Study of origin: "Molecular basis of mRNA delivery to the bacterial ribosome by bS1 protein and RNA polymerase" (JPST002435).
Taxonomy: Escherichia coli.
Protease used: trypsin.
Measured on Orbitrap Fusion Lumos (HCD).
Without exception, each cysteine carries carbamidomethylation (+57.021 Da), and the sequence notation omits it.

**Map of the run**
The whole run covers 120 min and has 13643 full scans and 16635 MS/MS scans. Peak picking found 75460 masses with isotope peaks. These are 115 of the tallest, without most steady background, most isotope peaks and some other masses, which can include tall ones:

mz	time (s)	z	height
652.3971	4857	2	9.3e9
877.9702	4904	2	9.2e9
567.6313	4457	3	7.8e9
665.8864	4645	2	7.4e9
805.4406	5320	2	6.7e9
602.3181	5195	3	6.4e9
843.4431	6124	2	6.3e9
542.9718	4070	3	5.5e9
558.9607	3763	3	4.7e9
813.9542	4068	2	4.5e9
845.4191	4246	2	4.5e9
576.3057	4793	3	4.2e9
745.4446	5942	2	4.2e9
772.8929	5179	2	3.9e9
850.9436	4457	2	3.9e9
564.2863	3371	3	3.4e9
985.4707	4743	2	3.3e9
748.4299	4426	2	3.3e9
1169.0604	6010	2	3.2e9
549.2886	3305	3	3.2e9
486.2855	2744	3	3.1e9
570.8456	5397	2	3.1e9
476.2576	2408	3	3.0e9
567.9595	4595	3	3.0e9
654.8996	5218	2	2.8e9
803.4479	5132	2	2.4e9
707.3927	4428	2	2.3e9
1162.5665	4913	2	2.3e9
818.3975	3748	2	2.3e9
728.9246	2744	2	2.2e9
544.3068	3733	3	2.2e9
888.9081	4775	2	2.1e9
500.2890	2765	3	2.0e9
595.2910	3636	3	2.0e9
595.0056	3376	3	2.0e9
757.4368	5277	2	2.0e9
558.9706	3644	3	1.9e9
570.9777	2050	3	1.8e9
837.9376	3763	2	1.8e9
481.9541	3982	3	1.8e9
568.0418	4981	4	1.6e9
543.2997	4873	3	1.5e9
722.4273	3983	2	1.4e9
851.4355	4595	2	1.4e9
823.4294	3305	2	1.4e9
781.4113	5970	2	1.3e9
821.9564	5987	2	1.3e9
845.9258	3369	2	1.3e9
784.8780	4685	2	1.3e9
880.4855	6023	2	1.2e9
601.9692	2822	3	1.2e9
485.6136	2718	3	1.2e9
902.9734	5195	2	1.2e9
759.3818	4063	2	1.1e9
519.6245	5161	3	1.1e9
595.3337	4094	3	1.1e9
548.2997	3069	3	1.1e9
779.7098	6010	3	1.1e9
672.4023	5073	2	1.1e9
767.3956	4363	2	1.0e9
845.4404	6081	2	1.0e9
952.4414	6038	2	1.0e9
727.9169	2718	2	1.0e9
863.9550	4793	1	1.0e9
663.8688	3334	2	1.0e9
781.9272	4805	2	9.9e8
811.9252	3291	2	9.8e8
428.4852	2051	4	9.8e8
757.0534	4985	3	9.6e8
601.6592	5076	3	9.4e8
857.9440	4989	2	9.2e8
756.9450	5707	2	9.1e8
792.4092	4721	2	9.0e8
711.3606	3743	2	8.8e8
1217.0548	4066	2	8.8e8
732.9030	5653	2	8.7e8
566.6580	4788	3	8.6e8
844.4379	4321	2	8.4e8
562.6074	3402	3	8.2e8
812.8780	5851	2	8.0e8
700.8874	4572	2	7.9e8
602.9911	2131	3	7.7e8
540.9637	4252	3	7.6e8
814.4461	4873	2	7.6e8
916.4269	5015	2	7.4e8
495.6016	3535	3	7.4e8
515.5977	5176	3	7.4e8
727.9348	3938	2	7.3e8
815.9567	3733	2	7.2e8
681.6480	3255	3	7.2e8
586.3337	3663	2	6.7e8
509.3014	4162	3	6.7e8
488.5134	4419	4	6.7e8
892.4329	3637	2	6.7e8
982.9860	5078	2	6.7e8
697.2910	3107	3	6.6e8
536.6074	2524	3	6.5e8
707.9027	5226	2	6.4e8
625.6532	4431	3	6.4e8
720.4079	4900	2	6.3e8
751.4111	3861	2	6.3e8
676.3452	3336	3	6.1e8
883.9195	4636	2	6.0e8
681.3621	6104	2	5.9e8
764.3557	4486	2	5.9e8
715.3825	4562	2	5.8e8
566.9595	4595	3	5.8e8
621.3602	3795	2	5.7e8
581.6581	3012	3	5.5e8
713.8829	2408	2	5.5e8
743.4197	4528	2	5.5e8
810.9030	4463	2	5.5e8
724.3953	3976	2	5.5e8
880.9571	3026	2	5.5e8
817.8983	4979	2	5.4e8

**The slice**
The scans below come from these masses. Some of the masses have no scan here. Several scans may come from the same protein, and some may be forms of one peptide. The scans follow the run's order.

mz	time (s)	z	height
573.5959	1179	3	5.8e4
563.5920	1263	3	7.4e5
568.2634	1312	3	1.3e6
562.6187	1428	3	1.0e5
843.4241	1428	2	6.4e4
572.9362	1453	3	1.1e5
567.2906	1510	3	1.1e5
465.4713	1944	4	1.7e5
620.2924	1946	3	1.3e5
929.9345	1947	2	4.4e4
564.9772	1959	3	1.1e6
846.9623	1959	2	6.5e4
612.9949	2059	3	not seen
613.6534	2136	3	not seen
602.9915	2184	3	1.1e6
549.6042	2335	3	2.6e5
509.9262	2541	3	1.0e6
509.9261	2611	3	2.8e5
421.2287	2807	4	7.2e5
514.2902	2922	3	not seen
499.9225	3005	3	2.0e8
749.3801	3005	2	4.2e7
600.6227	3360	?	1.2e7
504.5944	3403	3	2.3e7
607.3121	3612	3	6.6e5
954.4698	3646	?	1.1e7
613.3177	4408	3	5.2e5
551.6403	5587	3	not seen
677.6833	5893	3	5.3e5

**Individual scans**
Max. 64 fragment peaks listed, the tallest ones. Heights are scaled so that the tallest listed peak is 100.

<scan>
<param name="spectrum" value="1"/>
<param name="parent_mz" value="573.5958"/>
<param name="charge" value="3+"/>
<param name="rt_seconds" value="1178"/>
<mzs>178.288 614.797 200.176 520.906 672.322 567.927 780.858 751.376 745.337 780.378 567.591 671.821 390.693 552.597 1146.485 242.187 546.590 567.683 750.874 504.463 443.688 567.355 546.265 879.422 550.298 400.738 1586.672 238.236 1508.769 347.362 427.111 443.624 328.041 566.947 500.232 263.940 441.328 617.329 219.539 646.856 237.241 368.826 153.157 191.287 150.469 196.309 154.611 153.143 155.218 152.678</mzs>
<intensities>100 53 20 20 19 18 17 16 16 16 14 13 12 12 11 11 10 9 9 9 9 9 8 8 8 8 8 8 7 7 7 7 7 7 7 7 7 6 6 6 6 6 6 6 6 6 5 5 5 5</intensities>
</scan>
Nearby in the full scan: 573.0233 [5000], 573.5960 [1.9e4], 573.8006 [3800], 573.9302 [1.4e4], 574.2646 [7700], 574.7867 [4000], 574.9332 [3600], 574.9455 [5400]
Putative IDs: {"GTAM(+15.99)NPVDHPHGGGE(+14.02)GR": "very low, 35%"}
From: Large ribosomal subunit protein uL2 (rplB, P60424), if the peptide is right
Assigned peaks: 614.797 y12++; 520.906 y15+++; 672.322 y13++ isotope; 567.927 p-NH3+++; 780.858 y15++; 745.337 y14++; 780.378 y8; 567.591 p-H2O+++; 671.821 y13++; 390.693 y8++; 546.265 y6

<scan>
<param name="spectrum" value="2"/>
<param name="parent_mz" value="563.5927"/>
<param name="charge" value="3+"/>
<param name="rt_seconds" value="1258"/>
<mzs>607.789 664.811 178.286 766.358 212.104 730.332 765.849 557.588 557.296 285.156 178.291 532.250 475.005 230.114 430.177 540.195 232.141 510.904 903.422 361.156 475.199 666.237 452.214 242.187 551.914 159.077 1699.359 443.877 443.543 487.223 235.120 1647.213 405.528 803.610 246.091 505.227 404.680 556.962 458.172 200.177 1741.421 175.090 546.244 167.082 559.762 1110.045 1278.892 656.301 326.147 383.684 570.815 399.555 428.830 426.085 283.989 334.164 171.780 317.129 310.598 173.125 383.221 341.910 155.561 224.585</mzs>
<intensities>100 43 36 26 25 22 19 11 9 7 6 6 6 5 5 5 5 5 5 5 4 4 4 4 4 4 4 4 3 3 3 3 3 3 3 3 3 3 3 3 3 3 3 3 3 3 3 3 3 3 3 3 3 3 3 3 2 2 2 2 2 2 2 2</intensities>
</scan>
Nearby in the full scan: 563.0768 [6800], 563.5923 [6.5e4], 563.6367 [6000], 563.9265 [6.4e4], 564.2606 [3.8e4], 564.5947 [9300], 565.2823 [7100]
Putative IDs: {"GTAMNPVDHPHGGGEGR": "high, 99%"}
From: Large ribosomal subunit protein uL2 (rplB, P60424)
Assigned peaks: 607.789 y12++; 664.811 y13++; 766.358 y8; 212.104 b3-H2O; 730.332 y14++; 765.849 y15++; 557.588 p-H2O+++; 532.250 y6; 230.114 b3; 232.141 y2; 510.904 y15+++; 903.422 y9; 361.156 b4; 475.199 b5; 452.214 y9++; 159.077 b2; 487.223 y14+++; 235.120 int(HP); 246.091 int(MN); 458.172 b5-NH3; 656.301 y13-NH3++; 383.684 y8++; 317.129 int(AMN)

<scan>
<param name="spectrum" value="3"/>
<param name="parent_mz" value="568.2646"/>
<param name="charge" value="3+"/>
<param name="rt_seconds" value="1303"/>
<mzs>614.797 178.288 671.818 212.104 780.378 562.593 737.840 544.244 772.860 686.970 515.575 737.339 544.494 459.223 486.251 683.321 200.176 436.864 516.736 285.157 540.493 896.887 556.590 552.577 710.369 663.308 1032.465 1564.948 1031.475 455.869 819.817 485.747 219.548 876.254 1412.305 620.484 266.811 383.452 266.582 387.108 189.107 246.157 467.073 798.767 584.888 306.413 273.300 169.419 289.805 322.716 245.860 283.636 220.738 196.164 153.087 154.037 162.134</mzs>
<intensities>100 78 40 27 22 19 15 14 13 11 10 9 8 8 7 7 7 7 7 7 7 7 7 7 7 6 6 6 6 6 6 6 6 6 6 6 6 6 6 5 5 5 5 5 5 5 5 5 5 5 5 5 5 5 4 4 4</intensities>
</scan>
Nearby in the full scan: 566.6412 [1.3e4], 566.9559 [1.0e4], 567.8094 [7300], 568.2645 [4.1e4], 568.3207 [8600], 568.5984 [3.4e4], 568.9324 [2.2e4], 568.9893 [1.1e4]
Relative to scan 2, the neutral mass is about 14.02 Da heavier. Shifted by that mass, divided by the ion's charge: scan 2's y8 to 780.378, y9++ to 459.223, y12++ to 614.797, y13++ to 671.818, y14++ to 737.339.
Putative IDs: {"GTAMNPVDHPHGGGE(+14.02)GR": "low, 55%", "GTAMNPVDHPHGGGEGR(+14.02)": "very low, 30%"}
From: Large ribosomal subunit protein uL2 (rplB, P60424)
Assigned peaks, taking the likeliest candidate: 614.797 y12++; 671.818 y13++; 212.104 b3-H2O; 780.378 y8; 562.593 p-NH3+++; 737.840 y14++ isotope; 772.860 y15++; 515.575 y15+++; 737.339 y14++; 459.223 y9++; 683.321 y7; 516.736 y10++; 663.308 y13-NH3++; 1032.465 y10

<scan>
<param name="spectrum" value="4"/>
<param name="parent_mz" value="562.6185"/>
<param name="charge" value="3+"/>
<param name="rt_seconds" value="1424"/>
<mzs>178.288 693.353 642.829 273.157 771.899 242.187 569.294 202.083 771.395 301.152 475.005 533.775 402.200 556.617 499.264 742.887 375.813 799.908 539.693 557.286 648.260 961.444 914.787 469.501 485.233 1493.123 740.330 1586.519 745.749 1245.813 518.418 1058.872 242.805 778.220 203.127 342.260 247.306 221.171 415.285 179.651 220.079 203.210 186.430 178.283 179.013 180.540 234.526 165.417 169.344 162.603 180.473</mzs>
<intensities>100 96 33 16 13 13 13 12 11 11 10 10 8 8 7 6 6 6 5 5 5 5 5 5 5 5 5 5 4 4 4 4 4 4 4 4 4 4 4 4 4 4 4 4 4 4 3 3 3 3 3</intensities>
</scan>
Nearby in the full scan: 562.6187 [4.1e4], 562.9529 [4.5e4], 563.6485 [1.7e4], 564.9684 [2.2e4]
Putative IDs: {"SGGVTFAARPQDHSQK": "high, 99%"}
From: Large ribosomal subunit protein uL4 (rplD, P60725)
Assigned peaks: 693.353 y12++; 642.829 y11++; 273.157 a4; 771.899 y14++ isotope; 569.294 y10++; 202.083 b3; 771.395 y14++; 301.152 b4; 533.775 y9++; 402.200 b5; 556.617 p-H2O+++; 499.264 y4; 742.887 y13++; 799.908 y15++

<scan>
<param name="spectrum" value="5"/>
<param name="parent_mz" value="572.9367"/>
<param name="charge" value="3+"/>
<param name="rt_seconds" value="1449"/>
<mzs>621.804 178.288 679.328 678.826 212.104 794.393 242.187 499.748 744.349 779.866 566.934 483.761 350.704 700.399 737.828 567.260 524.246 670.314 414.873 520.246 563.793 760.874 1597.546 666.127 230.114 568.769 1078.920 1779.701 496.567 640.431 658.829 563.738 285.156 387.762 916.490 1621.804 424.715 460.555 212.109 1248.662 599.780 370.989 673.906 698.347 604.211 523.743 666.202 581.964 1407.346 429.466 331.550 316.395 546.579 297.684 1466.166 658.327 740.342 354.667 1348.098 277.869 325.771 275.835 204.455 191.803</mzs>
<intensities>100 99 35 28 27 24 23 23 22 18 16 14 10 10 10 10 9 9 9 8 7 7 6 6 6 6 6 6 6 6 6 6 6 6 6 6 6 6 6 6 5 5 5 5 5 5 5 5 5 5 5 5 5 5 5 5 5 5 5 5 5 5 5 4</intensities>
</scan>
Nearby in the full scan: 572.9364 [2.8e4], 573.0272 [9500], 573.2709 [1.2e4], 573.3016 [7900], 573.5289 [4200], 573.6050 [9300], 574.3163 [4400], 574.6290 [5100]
Putative IDs: {"GTAMNPVDHPHGGGE(+14.02)GR(+14.02)": "very low, 35%"}
From: Large ribosomal subunit protein uL2 (rplB, P60424), if the peptide is right
Assigned peaks: 621.804 y12++; 679.328 y7-H2O; 678.826 y13++; 212.104 b3-H2O; 794.393 y8; 744.349 y14++; 779.866 y15++; 566.934 p-H2O+++; 567.260 p-NH3+++; 670.314 y13-NH3++; 520.246 y15+++; 230.114 b3; 496.567 y14+++; 523.743 y10++

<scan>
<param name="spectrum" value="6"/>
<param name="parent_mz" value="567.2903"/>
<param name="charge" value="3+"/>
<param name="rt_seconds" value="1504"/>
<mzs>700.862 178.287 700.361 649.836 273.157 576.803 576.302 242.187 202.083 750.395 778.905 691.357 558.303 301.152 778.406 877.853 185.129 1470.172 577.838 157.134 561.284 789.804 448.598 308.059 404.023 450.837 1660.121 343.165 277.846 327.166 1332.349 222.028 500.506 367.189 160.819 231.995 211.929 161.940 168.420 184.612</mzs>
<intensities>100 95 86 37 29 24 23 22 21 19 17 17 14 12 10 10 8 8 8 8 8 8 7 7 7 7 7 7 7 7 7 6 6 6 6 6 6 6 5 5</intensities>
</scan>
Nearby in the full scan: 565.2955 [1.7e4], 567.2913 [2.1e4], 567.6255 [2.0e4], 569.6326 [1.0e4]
Putative IDs: {"SGGVTFAAR(+14.02)PQDHSQK": "very low, 20%", "SGGVTFAARPQD(+14.02)HSQK": "very low, 15%"}
From: Large ribosomal subunit protein uL4 (rplD, P60725), if the peptide is right
Assigned peaks, taking the likeliest candidate: 700.862 y12++ isotope; 700.361 y12++; 649.836 y11++; 273.157 a4; 576.803 y10++ isotope; 576.302 y10++; 202.083 b3; 778.905 y14++ isotope; 691.357 y12-H2O++; 301.152 b4; 778.406 y14++; 561.284 p-H2O+++

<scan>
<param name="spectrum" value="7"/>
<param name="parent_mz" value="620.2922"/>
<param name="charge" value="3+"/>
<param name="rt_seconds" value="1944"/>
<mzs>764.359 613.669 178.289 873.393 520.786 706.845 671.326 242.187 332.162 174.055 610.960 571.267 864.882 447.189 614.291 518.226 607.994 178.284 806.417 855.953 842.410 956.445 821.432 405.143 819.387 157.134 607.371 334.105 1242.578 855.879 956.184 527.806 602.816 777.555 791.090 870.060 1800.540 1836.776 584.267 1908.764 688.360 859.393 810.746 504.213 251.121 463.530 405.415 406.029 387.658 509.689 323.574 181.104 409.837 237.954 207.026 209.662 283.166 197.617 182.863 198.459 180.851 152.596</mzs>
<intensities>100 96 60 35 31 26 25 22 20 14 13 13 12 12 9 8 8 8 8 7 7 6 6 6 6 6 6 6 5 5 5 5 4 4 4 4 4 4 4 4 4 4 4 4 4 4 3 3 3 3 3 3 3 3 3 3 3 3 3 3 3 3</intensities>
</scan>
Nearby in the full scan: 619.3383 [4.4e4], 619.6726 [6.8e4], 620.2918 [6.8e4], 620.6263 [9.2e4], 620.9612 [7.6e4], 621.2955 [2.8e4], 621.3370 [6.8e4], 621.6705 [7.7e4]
Putative IDs: {"LW(+31.99)DAVTGQHDKDDQAK": "fairly high, 90%"}
From: Potassium binding protein Kbp (kbp, P0ADE6)
Assigned peaks: 764.359 y14++; 873.393 y15++; 706.845 y13++; 671.326 y12++; 332.162 b2; 571.267 y10++; 864.882 y15-NH3++; 447.189 b3; 614.291 p-H2O+++; 518.226 b4; 956.445 y8; 405.143 int(W(+31.99)DA); 819.387 y7; 1242.578 y11; 504.213 int(W(+31.99)DAV)

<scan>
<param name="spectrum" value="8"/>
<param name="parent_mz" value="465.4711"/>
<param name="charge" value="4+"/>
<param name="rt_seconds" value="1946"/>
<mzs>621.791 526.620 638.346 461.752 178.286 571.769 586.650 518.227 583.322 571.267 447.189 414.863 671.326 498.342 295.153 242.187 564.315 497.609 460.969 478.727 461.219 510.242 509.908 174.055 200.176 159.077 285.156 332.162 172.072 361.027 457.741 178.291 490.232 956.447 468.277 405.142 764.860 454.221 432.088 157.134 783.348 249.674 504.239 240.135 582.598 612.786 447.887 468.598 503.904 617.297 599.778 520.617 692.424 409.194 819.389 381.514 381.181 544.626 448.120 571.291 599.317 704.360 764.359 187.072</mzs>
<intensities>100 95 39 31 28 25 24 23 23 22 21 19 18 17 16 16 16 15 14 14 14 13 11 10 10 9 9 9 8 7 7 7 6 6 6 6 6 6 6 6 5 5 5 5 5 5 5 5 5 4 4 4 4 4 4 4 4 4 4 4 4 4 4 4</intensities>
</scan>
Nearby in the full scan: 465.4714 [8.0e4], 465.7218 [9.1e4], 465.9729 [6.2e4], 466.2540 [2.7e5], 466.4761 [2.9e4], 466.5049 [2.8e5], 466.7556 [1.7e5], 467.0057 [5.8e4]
The same neutral mass as scan 7, in a different charge state and at about the same time. Recurring here: that scan's b2, b3, b4, y7, y8, y10++, y12++ and y14++.
Putative IDs: {"LW(+31.99)DAVTGQHDKDDQAK": "fairly high, 90%"}
From: Potassium binding protein Kbp (kbp, P0ADE6)
Assigned peaks: 621.791 y11++; 571.769 y10++ isotope; 518.227 b4; 571.267 y10++; 447.189 b3; 414.863 y11+++; 671.326 y12++; 460.969 p-H2O++++; 478.727 y8++; 461.219 p-NH3++++; 510.242 y14+++ isotope; 509.908 y14+++; 332.162 b2; 490.232 a4; 956.447 y8; 405.142 int(W(+31.99)DA); 764.860 y14++ isotope; 582.598 y15+++; 612.786 y11-H2O++; 447.887 y12+++; 617.297 b5; 819.389 y7; 381.514 y10+++ isotope; 381.181 y10+++; 704.360 y6; 764.359 y14++

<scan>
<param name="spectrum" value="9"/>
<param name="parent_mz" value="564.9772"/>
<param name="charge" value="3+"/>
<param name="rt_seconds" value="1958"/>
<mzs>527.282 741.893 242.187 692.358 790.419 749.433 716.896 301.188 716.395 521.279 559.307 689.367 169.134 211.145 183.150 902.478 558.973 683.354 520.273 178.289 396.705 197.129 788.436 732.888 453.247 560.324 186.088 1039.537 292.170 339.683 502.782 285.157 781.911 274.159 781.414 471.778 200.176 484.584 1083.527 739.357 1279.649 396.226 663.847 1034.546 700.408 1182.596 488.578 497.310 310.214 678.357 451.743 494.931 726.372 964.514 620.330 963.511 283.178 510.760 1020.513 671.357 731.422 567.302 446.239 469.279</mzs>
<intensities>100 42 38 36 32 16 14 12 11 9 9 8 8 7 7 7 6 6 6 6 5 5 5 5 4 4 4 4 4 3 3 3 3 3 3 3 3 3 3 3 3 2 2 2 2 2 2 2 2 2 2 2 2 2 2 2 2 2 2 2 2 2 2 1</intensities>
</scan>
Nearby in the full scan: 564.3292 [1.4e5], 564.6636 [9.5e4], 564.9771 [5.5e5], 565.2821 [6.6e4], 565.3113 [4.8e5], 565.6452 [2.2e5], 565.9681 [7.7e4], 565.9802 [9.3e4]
Putative IDs: {"IPVGSTVHNVEMKPGK": "high, 99%"}
From: Large ribosomal subunit protein uL2 (rplB, P60424)
Assigned peaks: 527.282 y15+++; 741.893 y14++; 692.358 y13++; 790.419 y15++; 301.188 y3; 559.307 p-NH3+++; 689.367 y6; 169.134 int(PV-CO); 211.145 b2; 183.150 a2; 902.478 y8; 558.973 p-H2O+++; 683.354 y13-H2O++; 520.273 y9++; 197.129 int(PV); 788.436 y7; 732.888 y14-H2O++; 453.247 b9++; 560.324 y5; 1039.537 y9; 502.782 b10++; 781.911 y15-NH3++; 781.414 y15-H2O++; 396.226 b8++; 663.847 y12++; 310.214 b3; 451.743 y8++; 494.931 y14+++; 620.330 y11++; 283.178 y3-H2O; 671.357 y6-H2O; 567.302 b11++

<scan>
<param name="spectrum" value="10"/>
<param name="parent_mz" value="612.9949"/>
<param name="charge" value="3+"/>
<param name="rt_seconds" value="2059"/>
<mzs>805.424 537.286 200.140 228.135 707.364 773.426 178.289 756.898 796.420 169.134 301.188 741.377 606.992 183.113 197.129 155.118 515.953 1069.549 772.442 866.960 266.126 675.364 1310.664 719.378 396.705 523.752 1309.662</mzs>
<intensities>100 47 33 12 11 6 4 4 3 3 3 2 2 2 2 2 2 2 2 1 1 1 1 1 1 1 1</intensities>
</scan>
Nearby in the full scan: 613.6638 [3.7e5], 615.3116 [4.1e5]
Putative IDs: {"NIPVGSTVHNVE(+14.02)M(+15.99)KPGK": "very low, 35%"}
From: Large ribosomal subunit protein uL2 (rplB, P60424), if the peptide is right
Assigned peaks: 805.424 y15++; 537.286 y15+++; 200.140 a2; 228.135 b2; 707.364 y13++; 773.426 y15-CH4SO++; 756.898 y14++; 796.420 y15-H2O++; 169.134 int(PV-CO); 301.188 y3; 606.992 p-H2O+++; 197.129 int(PV); 1069.549 y9; 675.364 y13-CH4SO++; 719.378 y6

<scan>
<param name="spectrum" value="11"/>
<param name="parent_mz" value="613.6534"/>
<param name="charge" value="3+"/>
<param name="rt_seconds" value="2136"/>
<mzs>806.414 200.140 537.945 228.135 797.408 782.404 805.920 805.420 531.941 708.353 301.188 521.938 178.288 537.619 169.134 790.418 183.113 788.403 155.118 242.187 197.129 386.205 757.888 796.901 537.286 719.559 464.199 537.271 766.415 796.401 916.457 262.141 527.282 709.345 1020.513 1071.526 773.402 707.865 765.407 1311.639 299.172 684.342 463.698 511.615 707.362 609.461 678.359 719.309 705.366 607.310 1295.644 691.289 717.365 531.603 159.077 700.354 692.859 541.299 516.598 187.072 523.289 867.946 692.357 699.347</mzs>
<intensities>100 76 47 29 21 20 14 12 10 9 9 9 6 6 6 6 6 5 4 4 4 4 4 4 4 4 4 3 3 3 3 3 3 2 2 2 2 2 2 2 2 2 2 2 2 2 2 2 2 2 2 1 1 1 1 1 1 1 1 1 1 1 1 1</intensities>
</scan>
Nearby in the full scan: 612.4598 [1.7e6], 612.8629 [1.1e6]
Putative IDs: {"NIPVGSTVHNVEM(+31.99)KPGK": "low, 40%"}
From: Large ribosomal subunit protein uL2 (rplB, P60424), if the peptide is right
Assigned peaks: 806.414 y15++; 200.140 a2; 537.945 y15+++; 228.135 b2; 797.408 y15-H2O++; 708.353 y13++; 301.188 y3; 169.134 int(PV-CO); 197.129 int(PV); 757.888 y14++; 916.457 y8-H2O; 1071.526 y9; 541.299 int(PVGSTV); 699.347 y13-H2O++

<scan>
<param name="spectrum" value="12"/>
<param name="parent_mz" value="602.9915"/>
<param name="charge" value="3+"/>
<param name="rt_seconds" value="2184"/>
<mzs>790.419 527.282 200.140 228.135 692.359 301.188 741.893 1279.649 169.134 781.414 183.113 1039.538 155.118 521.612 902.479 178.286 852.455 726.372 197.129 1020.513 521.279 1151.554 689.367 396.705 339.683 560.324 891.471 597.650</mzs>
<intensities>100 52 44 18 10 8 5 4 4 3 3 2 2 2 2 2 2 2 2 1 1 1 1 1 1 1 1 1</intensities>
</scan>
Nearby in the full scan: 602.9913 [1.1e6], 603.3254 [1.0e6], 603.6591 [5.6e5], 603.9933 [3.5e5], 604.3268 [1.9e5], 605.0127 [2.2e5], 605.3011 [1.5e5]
Against scan 9, the neutral mass is about 114.04 Da heavier. Shared peaks include that scan's y5, y6, y8, y9, y13++, y14++, y15++ and y15+++.
Putative IDs: {"NIPVGSTVHNVEMKPGK": "high, 99%"}
From: Large ribosomal subunit protein uL2 (rplB, P60424)
Assigned peaks: 790.419 y15++; 527.282 y15+++; 200.140 a2; 228.135 b2; 692.359 y13++; 301.188 y3; 741.893 y14++; 169.134 int(PV-CO); 781.414 y15-H2O++; 1039.538 y9; 902.479 y8; 197.129 int(PV); 689.367 y6; 560.324 y5

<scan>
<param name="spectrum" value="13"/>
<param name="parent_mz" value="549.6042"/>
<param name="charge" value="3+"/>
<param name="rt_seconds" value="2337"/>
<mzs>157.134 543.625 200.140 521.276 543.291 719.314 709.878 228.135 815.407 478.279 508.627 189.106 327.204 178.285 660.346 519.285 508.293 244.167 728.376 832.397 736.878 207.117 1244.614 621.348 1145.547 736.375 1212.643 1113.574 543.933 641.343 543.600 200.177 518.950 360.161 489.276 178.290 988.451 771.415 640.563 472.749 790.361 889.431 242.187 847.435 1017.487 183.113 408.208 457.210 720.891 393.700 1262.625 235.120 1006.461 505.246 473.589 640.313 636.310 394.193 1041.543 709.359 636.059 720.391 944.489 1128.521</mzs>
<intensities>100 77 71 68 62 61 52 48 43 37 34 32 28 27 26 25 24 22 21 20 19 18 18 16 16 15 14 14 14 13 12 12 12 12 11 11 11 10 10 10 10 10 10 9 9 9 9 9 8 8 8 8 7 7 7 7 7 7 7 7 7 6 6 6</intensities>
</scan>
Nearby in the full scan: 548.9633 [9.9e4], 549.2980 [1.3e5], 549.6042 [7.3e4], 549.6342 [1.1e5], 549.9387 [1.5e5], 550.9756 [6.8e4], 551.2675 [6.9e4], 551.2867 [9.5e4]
Putative IDs: not identified

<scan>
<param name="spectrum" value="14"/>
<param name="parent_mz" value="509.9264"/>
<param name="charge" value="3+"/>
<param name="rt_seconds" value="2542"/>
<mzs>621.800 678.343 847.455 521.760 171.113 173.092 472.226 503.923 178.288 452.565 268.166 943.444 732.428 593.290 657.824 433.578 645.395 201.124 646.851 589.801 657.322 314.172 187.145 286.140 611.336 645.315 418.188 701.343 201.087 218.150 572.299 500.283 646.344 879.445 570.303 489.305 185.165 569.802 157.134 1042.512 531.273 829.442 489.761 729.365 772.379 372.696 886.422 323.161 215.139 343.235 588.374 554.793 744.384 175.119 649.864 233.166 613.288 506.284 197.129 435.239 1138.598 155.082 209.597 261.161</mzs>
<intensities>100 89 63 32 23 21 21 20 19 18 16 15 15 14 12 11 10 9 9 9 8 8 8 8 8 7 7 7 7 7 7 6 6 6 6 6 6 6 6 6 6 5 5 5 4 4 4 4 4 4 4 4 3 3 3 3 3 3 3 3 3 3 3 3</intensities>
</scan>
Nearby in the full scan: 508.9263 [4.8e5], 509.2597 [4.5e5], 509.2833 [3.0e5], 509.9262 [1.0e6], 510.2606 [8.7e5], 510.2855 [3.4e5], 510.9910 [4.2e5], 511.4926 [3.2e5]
Putative IDs: {"ATLGE(+14.02)VGNAEHM(+15.99)LR": "fairly high, 90%"}
From: Large ribosomal subunit protein uL2 (rplB, P60424)
Assigned peaks: 621.800 y11++; 678.343 y12++; 521.760 y9++; 171.113 int(LG); 173.092 b2; 472.226 y8++; 503.923 p-H2O+++; 452.565 y12+++; 268.166 b3-H2O; 943.444 y8; 593.290 y10++; 646.851 y12-CH4SO++ isotope; 589.801 y11-CH4SO++; 314.172 int(LGE(+14.02)); 187.145 int(TL-CO); 701.343 y5; 201.087 int(GE(+14.02)); 572.299 y4; 646.344 y12-CH4SO++; 879.445 y8-CH4SO; 1042.512 y9; 489.761 y9-CH4SO++; 772.379 y6; 886.422 y7; 215.139 int(TL); 175.119 y1; 613.288 y11-NH3++; 197.129 int(TL-H2O); 435.239 y3; 155.082 b2-H2O

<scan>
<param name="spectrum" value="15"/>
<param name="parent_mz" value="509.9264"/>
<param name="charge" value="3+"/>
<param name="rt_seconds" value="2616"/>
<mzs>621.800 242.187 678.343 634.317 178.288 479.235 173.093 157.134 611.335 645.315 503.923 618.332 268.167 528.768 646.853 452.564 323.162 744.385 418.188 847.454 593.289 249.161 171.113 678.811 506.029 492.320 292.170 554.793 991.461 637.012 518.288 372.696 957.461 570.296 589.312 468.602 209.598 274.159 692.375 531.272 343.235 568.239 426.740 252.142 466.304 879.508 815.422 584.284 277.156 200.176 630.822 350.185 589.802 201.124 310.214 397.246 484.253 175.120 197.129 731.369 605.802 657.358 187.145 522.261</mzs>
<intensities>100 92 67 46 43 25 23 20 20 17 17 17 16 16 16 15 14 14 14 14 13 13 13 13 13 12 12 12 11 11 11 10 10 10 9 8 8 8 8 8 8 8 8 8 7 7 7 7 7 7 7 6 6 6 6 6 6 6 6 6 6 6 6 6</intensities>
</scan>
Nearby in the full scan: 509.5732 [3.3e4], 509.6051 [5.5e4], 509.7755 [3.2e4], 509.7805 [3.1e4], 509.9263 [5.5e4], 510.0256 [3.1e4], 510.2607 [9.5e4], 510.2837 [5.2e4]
Putative IDs: {"ATLGEVGNAE(+14.02)HM(+15.99)LR": "low, 40%"}
From: Large ribosomal subunit protein uL2 (rplB, P60424), if the peptide is right
Assigned peaks: 621.800 y11++; 678.343 y12++; 479.235 y8++; 173.093 b2; 503.923 p-H2O+++; 268.167 b3-H2O; 528.768 y9++; 452.564 y12+++; 593.289 y10++; 957.461 y8; 584.284 y10-H2O++; 589.802 y11-CH4SO++; 175.120 y1

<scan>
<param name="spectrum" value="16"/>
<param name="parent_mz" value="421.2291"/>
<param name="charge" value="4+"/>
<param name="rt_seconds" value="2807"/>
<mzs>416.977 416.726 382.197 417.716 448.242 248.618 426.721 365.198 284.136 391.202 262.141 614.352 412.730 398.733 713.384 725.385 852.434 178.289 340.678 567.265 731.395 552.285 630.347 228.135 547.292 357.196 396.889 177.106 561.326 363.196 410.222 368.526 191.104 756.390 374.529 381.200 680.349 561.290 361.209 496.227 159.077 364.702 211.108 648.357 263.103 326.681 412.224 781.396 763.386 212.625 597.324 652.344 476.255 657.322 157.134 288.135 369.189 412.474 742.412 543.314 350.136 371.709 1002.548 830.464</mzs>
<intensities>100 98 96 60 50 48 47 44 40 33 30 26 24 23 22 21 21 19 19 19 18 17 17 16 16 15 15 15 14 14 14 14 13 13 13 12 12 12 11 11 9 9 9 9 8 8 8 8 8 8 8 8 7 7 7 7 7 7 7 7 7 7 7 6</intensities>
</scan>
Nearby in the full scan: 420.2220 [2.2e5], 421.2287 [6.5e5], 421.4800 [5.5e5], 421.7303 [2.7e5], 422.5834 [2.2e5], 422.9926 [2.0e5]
Putative IDs: {"RSHDALTAVT(-18.01)SLSVDK": "medium, 65%", "RSHDALTAVTS(-18.01)LSVDK": "very low, 25%"}
From: Large ribosomal subunit protein bL32 (rpmF, P0A7N5)
Assigned peaks, taking the likeliest candidate: 416.977 p-H2O++++ isotope; 416.726 p-H2O++++; 382.197 b7-H2O++; 417.716 b8-H2O++; 448.242 y4; 248.618 b4++; 426.721 b8++; 284.136 b5++; 391.202 b7++; 262.141 y2; 713.384 y7-H2O; 852.434 b8; 340.678 b6++; 567.265 b5; 731.395 y7; 552.285 b11-H2O++; 630.347 y6-H2O; 357.196 y7-H2O++; 561.326 y5; 191.104 b3++; 374.529 b11+++; 381.200 b3; 680.349 b6; 561.290 b11++; 361.209 y3; 496.227 b4; 648.357 y6; 412.224 b12+++; 781.396 b7; 652.344 b13-H2O++; 476.255 b9++; 543.314 y5-H2O; 1002.548 y10; 830.464 y8

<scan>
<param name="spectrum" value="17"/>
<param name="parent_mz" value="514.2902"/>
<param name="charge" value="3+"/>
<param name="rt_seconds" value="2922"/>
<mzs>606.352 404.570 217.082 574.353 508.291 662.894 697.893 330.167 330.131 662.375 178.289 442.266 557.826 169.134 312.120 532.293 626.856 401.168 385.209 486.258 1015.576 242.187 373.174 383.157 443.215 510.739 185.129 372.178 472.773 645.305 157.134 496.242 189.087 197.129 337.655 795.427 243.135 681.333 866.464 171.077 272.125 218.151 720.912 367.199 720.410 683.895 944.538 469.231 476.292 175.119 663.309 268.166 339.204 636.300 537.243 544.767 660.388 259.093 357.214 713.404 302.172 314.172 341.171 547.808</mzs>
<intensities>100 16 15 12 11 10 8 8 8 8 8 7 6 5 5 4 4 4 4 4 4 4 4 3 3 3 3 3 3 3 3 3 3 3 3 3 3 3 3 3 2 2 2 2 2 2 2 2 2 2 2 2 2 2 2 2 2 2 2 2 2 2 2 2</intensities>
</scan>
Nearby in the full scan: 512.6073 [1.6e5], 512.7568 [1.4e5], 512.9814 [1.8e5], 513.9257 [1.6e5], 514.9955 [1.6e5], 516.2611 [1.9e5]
Putative IDs: {"TDIPVAGGAVKPLM(+15.99)R": "high, 99%"}
From: Pyrimidine-specific ribonucleoside hydrolase RihA (rihA, Q8XBL8)
Assigned peaks: 606.352 y12++; 404.570 y12+++; 217.082 b2; 574.353 y12-CH4SO++; 508.291 y10++; 662.894 y13++; 330.167 b3; 442.266 y13+++; 557.826 y11++; 169.134 int(PV-CO); 532.293 y4; 1015.576 y10; 472.773 y9++; 189.087 a2; 197.129 int(PV); 720.912 y14++ isotope; 720.410 y14++; 944.538 y9; 476.292 y10-CH4SO++; 175.119 y1; 268.166 int(PVA); 660.388 y5; 302.172 a3

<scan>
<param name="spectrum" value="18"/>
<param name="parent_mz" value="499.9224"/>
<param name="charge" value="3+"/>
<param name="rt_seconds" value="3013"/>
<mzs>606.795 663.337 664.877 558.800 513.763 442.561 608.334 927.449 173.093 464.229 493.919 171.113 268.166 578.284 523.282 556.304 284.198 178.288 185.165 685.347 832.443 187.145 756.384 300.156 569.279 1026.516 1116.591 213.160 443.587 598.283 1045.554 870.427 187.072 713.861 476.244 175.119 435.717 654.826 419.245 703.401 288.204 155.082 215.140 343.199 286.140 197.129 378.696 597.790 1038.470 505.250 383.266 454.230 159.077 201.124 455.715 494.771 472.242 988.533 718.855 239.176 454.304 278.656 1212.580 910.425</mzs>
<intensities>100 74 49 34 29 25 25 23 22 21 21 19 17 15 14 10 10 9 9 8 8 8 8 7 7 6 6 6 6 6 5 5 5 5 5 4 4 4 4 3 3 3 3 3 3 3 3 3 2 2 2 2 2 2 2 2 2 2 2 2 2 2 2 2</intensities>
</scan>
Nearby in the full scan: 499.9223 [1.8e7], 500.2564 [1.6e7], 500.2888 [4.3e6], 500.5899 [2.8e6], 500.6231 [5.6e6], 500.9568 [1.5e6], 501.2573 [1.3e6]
Compared with scan 14, this peptide measures about 30.01 Da lighter. The peaks in common include scan 14's b2 and y1. Moved by the same mass, divided by the ion's charge: that scan's y10++ to 578.284, y11++ to 606.795, y12++ to 663.337, y12+++ to 442.561.
Putative IDs: {"ATLGEVGNAEHMLR": "high, 99%"}
From: Large ribosomal subunit protein uL2 (rplB, P60424)
Assigned peaks: 606.795 y11++; 663.337 y12++; 513.763 y9++; 442.561 y12+++; 927.449 y8; 173.093 b2; 464.229 y8++; 493.919 p-H2O+++; 268.166 b3-H2O; 578.284 y10++; 556.304 y4; 685.347 y5; 187.145 int(TL-CO); 756.384 y6; 300.156 int(LGE); 569.279 y10-H2O++; 1026.516 y9; 598.283 y11-NH3++; 870.427 y7; 187.072 int(GE); 713.861 y13++; 476.244 y13+++; 175.119 y1; 435.717 y7++; 654.826 y12-NH3++; 419.245 y3; 288.204 y2; 155.082 b2-H2O; 215.140 int(TL); 343.199 b4; 286.140 int(GEV); 197.129 int(TL-H2O); 378.696 y6++; 597.790 y11-H2O++; 505.250 y9-NH3++; 454.230 b5-H2O; 159.077 int(GE-CO); 455.715 y8-NH3++; 472.242 b5; 278.656 y4++; 1212.580 y11; 910.425 y8-NH3
Probably co-isolated: AVLVAGGVEAEKLDK (3+, m/z 500.29): 171.113 b2; 284.198 b3; 383.266 b4; 454.304 b5; 703.401 y6; 832.443 y7; 988.533 y9; 1045.554 y10; 1116.591 y11

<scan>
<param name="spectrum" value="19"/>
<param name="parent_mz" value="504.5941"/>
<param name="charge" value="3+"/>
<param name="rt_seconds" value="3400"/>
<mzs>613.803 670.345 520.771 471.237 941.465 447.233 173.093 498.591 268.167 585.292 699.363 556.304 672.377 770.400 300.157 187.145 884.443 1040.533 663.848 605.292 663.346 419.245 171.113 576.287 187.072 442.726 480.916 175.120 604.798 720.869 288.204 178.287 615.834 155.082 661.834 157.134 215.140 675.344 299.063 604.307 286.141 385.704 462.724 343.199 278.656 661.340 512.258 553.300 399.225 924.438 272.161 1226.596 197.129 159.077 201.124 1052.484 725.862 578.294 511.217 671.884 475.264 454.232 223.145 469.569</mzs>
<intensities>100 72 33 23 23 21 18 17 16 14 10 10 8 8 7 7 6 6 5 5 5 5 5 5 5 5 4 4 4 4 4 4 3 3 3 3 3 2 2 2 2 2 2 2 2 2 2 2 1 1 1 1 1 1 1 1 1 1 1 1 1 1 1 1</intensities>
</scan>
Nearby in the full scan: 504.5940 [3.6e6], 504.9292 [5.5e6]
Against scan 18, this peptide measures about 14.02 Da heavier. The peaks in common include scan 18's b2, b4, y1, y2, y3, y4 and y4++. Moved by the same mass, divided by the ion's charge: scan 18's y5 to 699.363, y6 to 770.400, y6++ to 385.704, y7 to 884.443, y7++ to 442.726.
Putative IDs: {"ATLGEVGNAE(+14.02)HMLR": "fairly high, 90%"}
From: Large ribosomal subunit protein uL2 (rplB, P60424)
Assigned peaks: 613.803 y11++; 670.345 y12++; 520.771 y9++; 471.237 y8++; 941.465 y8; 447.233 y12+++; 173.093 b2; 498.591 p-H2O+++; 268.167 b3-H2O; 585.292 y10++; 699.363 y5; 556.304 y4; 770.400 y6; 300.157 int(LGE); 187.145 int(TL-CO); 884.443 y7; 1040.533 y9; 605.292 y11-NH3++; 419.245 y3; 171.113 int(LG); 576.287 y10-H2O++; 187.072 int(GE); 442.726 y7++; 480.916 y13+++; 175.120 y1; 604.798 y11-H2O++; 720.869 y13++; 288.204 y2; 155.082 b2-H2O; 661.834 y12-NH3++; 215.140 int(TL); 286.141 int(GEV); 385.704 y6++; 462.724 y8-NH3++; 343.199 b4; 278.656 y4++; 661.340 y12-H2O++; 512.258 y9-NH3++; 553.300 b6-H2O; 399.225 int(LGEV); 924.438 y8-NH3; 272.161 int(TLG); 1226.596 y11; 197.129 int(TL-H2O); 159.077 int(GE-CO); 454.232 b5-H2O

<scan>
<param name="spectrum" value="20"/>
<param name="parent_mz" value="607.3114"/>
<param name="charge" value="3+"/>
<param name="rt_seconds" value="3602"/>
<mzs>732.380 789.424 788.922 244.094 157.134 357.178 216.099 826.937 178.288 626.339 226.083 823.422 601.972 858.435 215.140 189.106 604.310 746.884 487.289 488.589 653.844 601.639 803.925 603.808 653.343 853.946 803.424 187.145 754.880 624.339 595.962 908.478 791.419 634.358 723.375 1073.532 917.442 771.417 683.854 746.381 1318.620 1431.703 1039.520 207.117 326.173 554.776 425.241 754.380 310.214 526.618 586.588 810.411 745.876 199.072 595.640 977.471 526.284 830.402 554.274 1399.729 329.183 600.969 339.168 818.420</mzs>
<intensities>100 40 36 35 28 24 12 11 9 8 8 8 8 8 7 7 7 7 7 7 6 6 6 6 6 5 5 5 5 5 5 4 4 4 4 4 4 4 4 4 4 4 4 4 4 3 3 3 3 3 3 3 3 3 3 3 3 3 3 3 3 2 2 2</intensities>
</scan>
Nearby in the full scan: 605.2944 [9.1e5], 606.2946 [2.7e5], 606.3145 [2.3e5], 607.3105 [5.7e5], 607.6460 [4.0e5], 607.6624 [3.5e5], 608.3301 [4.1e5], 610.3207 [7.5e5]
Putative IDs: {"NELPDLVMHHFPATAK": "high, 99%"}
From: S-formylglutathione hydrolase FrmB (frmB, P51025)
Assigned peaks: 732.380 y13++; 789.424 y14++ isotope; 788.922 y14++; 244.094 b2; 357.178 b3; 216.099 a2; 626.339 y11++; 226.083 b2-H2O; 601.972 p-NH3+++ isotope; 487.289 y5; 488.589 y13+++; 601.639 p-NH3+++; 908.478 y8; 634.358 y6; 723.375 y13-H2O++; 771.417 y7; 683.854 y12++; 1039.520 y9; 326.173 int(LPD); 425.241 int(PDLV); 526.618 y14+++ isotope; 526.284 y14+++; 329.183 a3; 339.168 b3-H2O

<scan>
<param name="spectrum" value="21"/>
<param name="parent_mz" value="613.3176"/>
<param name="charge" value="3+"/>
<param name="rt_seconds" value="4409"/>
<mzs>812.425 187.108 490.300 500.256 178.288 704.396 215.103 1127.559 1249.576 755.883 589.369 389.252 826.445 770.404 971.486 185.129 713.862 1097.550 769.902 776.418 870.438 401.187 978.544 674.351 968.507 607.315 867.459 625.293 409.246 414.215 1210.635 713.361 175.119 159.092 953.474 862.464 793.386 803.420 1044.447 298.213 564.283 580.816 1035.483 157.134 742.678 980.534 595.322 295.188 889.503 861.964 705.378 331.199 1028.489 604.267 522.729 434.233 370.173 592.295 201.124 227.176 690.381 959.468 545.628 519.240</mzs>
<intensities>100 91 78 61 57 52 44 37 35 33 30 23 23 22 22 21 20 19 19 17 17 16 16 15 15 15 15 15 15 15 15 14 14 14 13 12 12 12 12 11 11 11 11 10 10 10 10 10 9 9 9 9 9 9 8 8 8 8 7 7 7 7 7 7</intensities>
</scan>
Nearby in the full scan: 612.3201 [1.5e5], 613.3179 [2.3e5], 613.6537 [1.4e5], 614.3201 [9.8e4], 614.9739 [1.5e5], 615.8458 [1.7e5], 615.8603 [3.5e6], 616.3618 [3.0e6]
Putative IDs: {"DVIYHIETYDVTTIR": "high, 99%"}
From: Asparagine synthetase B [glutamine-hydrolyzing] (asnB, P22106)
Assigned peaks: 812.425 y13++; 187.108 a2; 490.300 y4; 704.396 y6; 215.103 b2; 1249.576 b10; 755.883 y12++; 589.369 y5; 389.252 y3; 971.486 b8; 1097.550 y9; 870.438 b7; 674.351 y11++; 968.507 y8; 607.315 p-H2O+++; 867.459 y7; 625.293 b10++; 414.215 int(IYH); 1210.635 y10; 175.119 y1; 953.474 b8-H2O; 862.464 y14++ isotope; 803.420 y13-H2O++; 295.188 y5++; 861.964 y14++; 434.233 y7++; 201.124 int(VT)

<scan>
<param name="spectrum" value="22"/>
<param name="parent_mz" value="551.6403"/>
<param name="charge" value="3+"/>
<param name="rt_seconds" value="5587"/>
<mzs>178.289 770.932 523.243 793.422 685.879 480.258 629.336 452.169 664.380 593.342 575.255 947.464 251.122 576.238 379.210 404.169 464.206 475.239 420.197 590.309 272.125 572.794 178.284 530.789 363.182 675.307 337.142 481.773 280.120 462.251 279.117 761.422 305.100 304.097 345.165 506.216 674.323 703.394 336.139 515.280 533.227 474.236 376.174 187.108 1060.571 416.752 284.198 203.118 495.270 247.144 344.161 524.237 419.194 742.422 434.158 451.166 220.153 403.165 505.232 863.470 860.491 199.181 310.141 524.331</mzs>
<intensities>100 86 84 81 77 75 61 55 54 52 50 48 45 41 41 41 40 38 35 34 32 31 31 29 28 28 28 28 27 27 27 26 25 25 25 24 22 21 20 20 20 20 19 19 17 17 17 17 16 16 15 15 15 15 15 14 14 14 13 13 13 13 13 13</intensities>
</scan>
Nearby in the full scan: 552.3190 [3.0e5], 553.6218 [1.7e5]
Putative IDs: {"QKIYDLVEAITGFR": "fairly high, 90%"}
From: NADH-quinone oxidoreductase subunit C/D (nuoC, P33599)
Assigned peaks: 793.422 y7; 480.258 y4; 629.336 b11-NH3++; 664.380 y6; 593.342 y5; 379.210 y3; 530.789 b9++; 462.251 y4-H2O; 761.422 b6; 1060.571 b9; 495.270 b8++; 860.491 b7

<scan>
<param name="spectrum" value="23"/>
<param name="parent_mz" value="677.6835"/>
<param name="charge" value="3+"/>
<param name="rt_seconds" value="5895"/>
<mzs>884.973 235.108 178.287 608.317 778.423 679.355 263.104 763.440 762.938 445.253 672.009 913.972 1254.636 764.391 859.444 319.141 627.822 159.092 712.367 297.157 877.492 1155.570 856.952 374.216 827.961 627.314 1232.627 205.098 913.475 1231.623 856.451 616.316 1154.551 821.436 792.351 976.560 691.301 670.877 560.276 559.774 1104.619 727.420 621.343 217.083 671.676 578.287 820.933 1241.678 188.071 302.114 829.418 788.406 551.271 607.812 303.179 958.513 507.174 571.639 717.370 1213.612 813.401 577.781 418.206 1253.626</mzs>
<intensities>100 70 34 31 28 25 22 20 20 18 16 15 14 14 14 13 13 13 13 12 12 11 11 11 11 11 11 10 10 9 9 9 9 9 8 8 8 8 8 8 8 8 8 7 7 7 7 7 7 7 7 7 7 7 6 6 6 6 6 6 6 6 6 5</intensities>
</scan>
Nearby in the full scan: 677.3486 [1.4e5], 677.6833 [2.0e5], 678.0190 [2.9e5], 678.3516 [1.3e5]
Putative IDs: {"DFN(+0.98)EALVHQVVVAYAAGAR": "fairly high, 90%"}
From: Large ribosomal subunit protein uL4 (rplD, P60725)
Assigned peaks: 884.973 y17++; 235.108 a2; 608.317 y6; 778.423 y8; 679.355 y7; 263.104 b2; 763.440 y15++ isotope; 762.938 y15++; 445.253 y5; 672.009 p-NH3+++; 627.822 b11++ isotope; 712.367 b13++; 877.492 y9; 374.216 y4; 627.314 b11++; 1154.551 b10; 976.560 y10; 691.301 b6; 670.877 y13++; 1104.619 y11; 727.420 y14++; 621.343 y12++; 671.676 p-H2O+++; 578.287 b10++ isotope; 1241.678 y12; 829.418 b15++; 303.179 y3; 958.513 y18++; 507.174 b4; 577.781 b10++; 1253.626 b11

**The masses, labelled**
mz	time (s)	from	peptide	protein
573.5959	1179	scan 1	GTAM(+15.99)NPVDHPHGGGE(+14.02)GR (only a guess)	rplB, if the peptide is right
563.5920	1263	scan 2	GTAMNPVDHPHGGGEGR	rplB
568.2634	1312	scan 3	GTAMNPVDHPHGGGE(+14.02)GR (site uncertain)	rplB
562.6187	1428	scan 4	SGGVTFAARPQDHSQK	rplD
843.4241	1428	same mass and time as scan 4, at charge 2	SGGVTFAARPQDHSQK	rplD
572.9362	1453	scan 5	GTAMNPVDHPHGGGE(+14.02)GR(+14.02) (only a guess)	rplB, if the peptide is right
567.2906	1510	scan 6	SGGVTFAAR(+14.02)PQDHSQK (only a guess)	rplD, if the peptide is right
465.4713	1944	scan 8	LW(+31.99)DAVTGQHDKDDQAK	kbp
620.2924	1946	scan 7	LW(+31.99)DAVTGQHDKDDQAK	kbp
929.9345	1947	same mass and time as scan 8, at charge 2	LW(+31.99)DAVTGQHDKDDQAK	kbp
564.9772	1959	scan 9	IPVGSTVHNVEMKPGK	rplB
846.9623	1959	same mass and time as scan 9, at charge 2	IPVGSTVHNVEMKPGK	rplB
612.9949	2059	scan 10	NIPVGSTVHNVE(+14.02)M(+15.99)KPGK (only a guess)	rplB, if the peptide is right
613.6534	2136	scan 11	NIPVGSTVHNVEM(+31.99)KPGK (only a guess)	rplB, if the peptide is right
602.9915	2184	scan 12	NIPVGSTVHNVEMKPGK	rplB
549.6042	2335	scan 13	unknown	-
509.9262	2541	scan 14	ATLGE(+14.02)VGNAEHM(+15.99)LR	rplB
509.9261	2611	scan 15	ATLGEVGNAE(+14.02)HM(+15.99)LR (only a guess)	rplB, if the peptide is right
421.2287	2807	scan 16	RSHDALTAVT(-18.01)SLSVDK (site uncertain)	rpmF
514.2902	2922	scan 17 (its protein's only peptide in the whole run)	TDIPVAGGAVKPLM(+15.99)R	rihA (rests on one peptide)
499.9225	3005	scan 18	ATLGEVGNAEHMLR	rplB
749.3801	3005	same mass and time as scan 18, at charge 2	ATLGEVGNAEHMLR	rplB
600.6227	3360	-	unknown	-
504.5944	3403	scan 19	ATLGEVGNAE(+14.02)HMLR	rplB
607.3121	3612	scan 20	NELPDLVMHHFPATAK	frmB
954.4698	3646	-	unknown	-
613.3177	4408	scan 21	DVIYHIETYDVTTIR	asnB
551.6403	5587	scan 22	QKIYDLVEAITGFR	nuoC
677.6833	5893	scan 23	DFN(+0.98)EALVHQVVVAYAAGAR	rplD

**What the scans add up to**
- Scans 2, 3, 9, 12, 14, 18 and 19: 4 peptides of Large ribosomal subunit protein uL2 (rplB, P60424). These scans cover residues 134-150, 190-203 and 222-238 of its 273 residues. Scans 1, 5, 10, 11 and 15 may belong here too.
- Scans 4 and 23: 2 peptides of Large ribosomal subunit protein uL4 (rplD, P60725). These scans cover residues 22-40 and 80-95 of its 201 residues. Scan 6 may belong here too.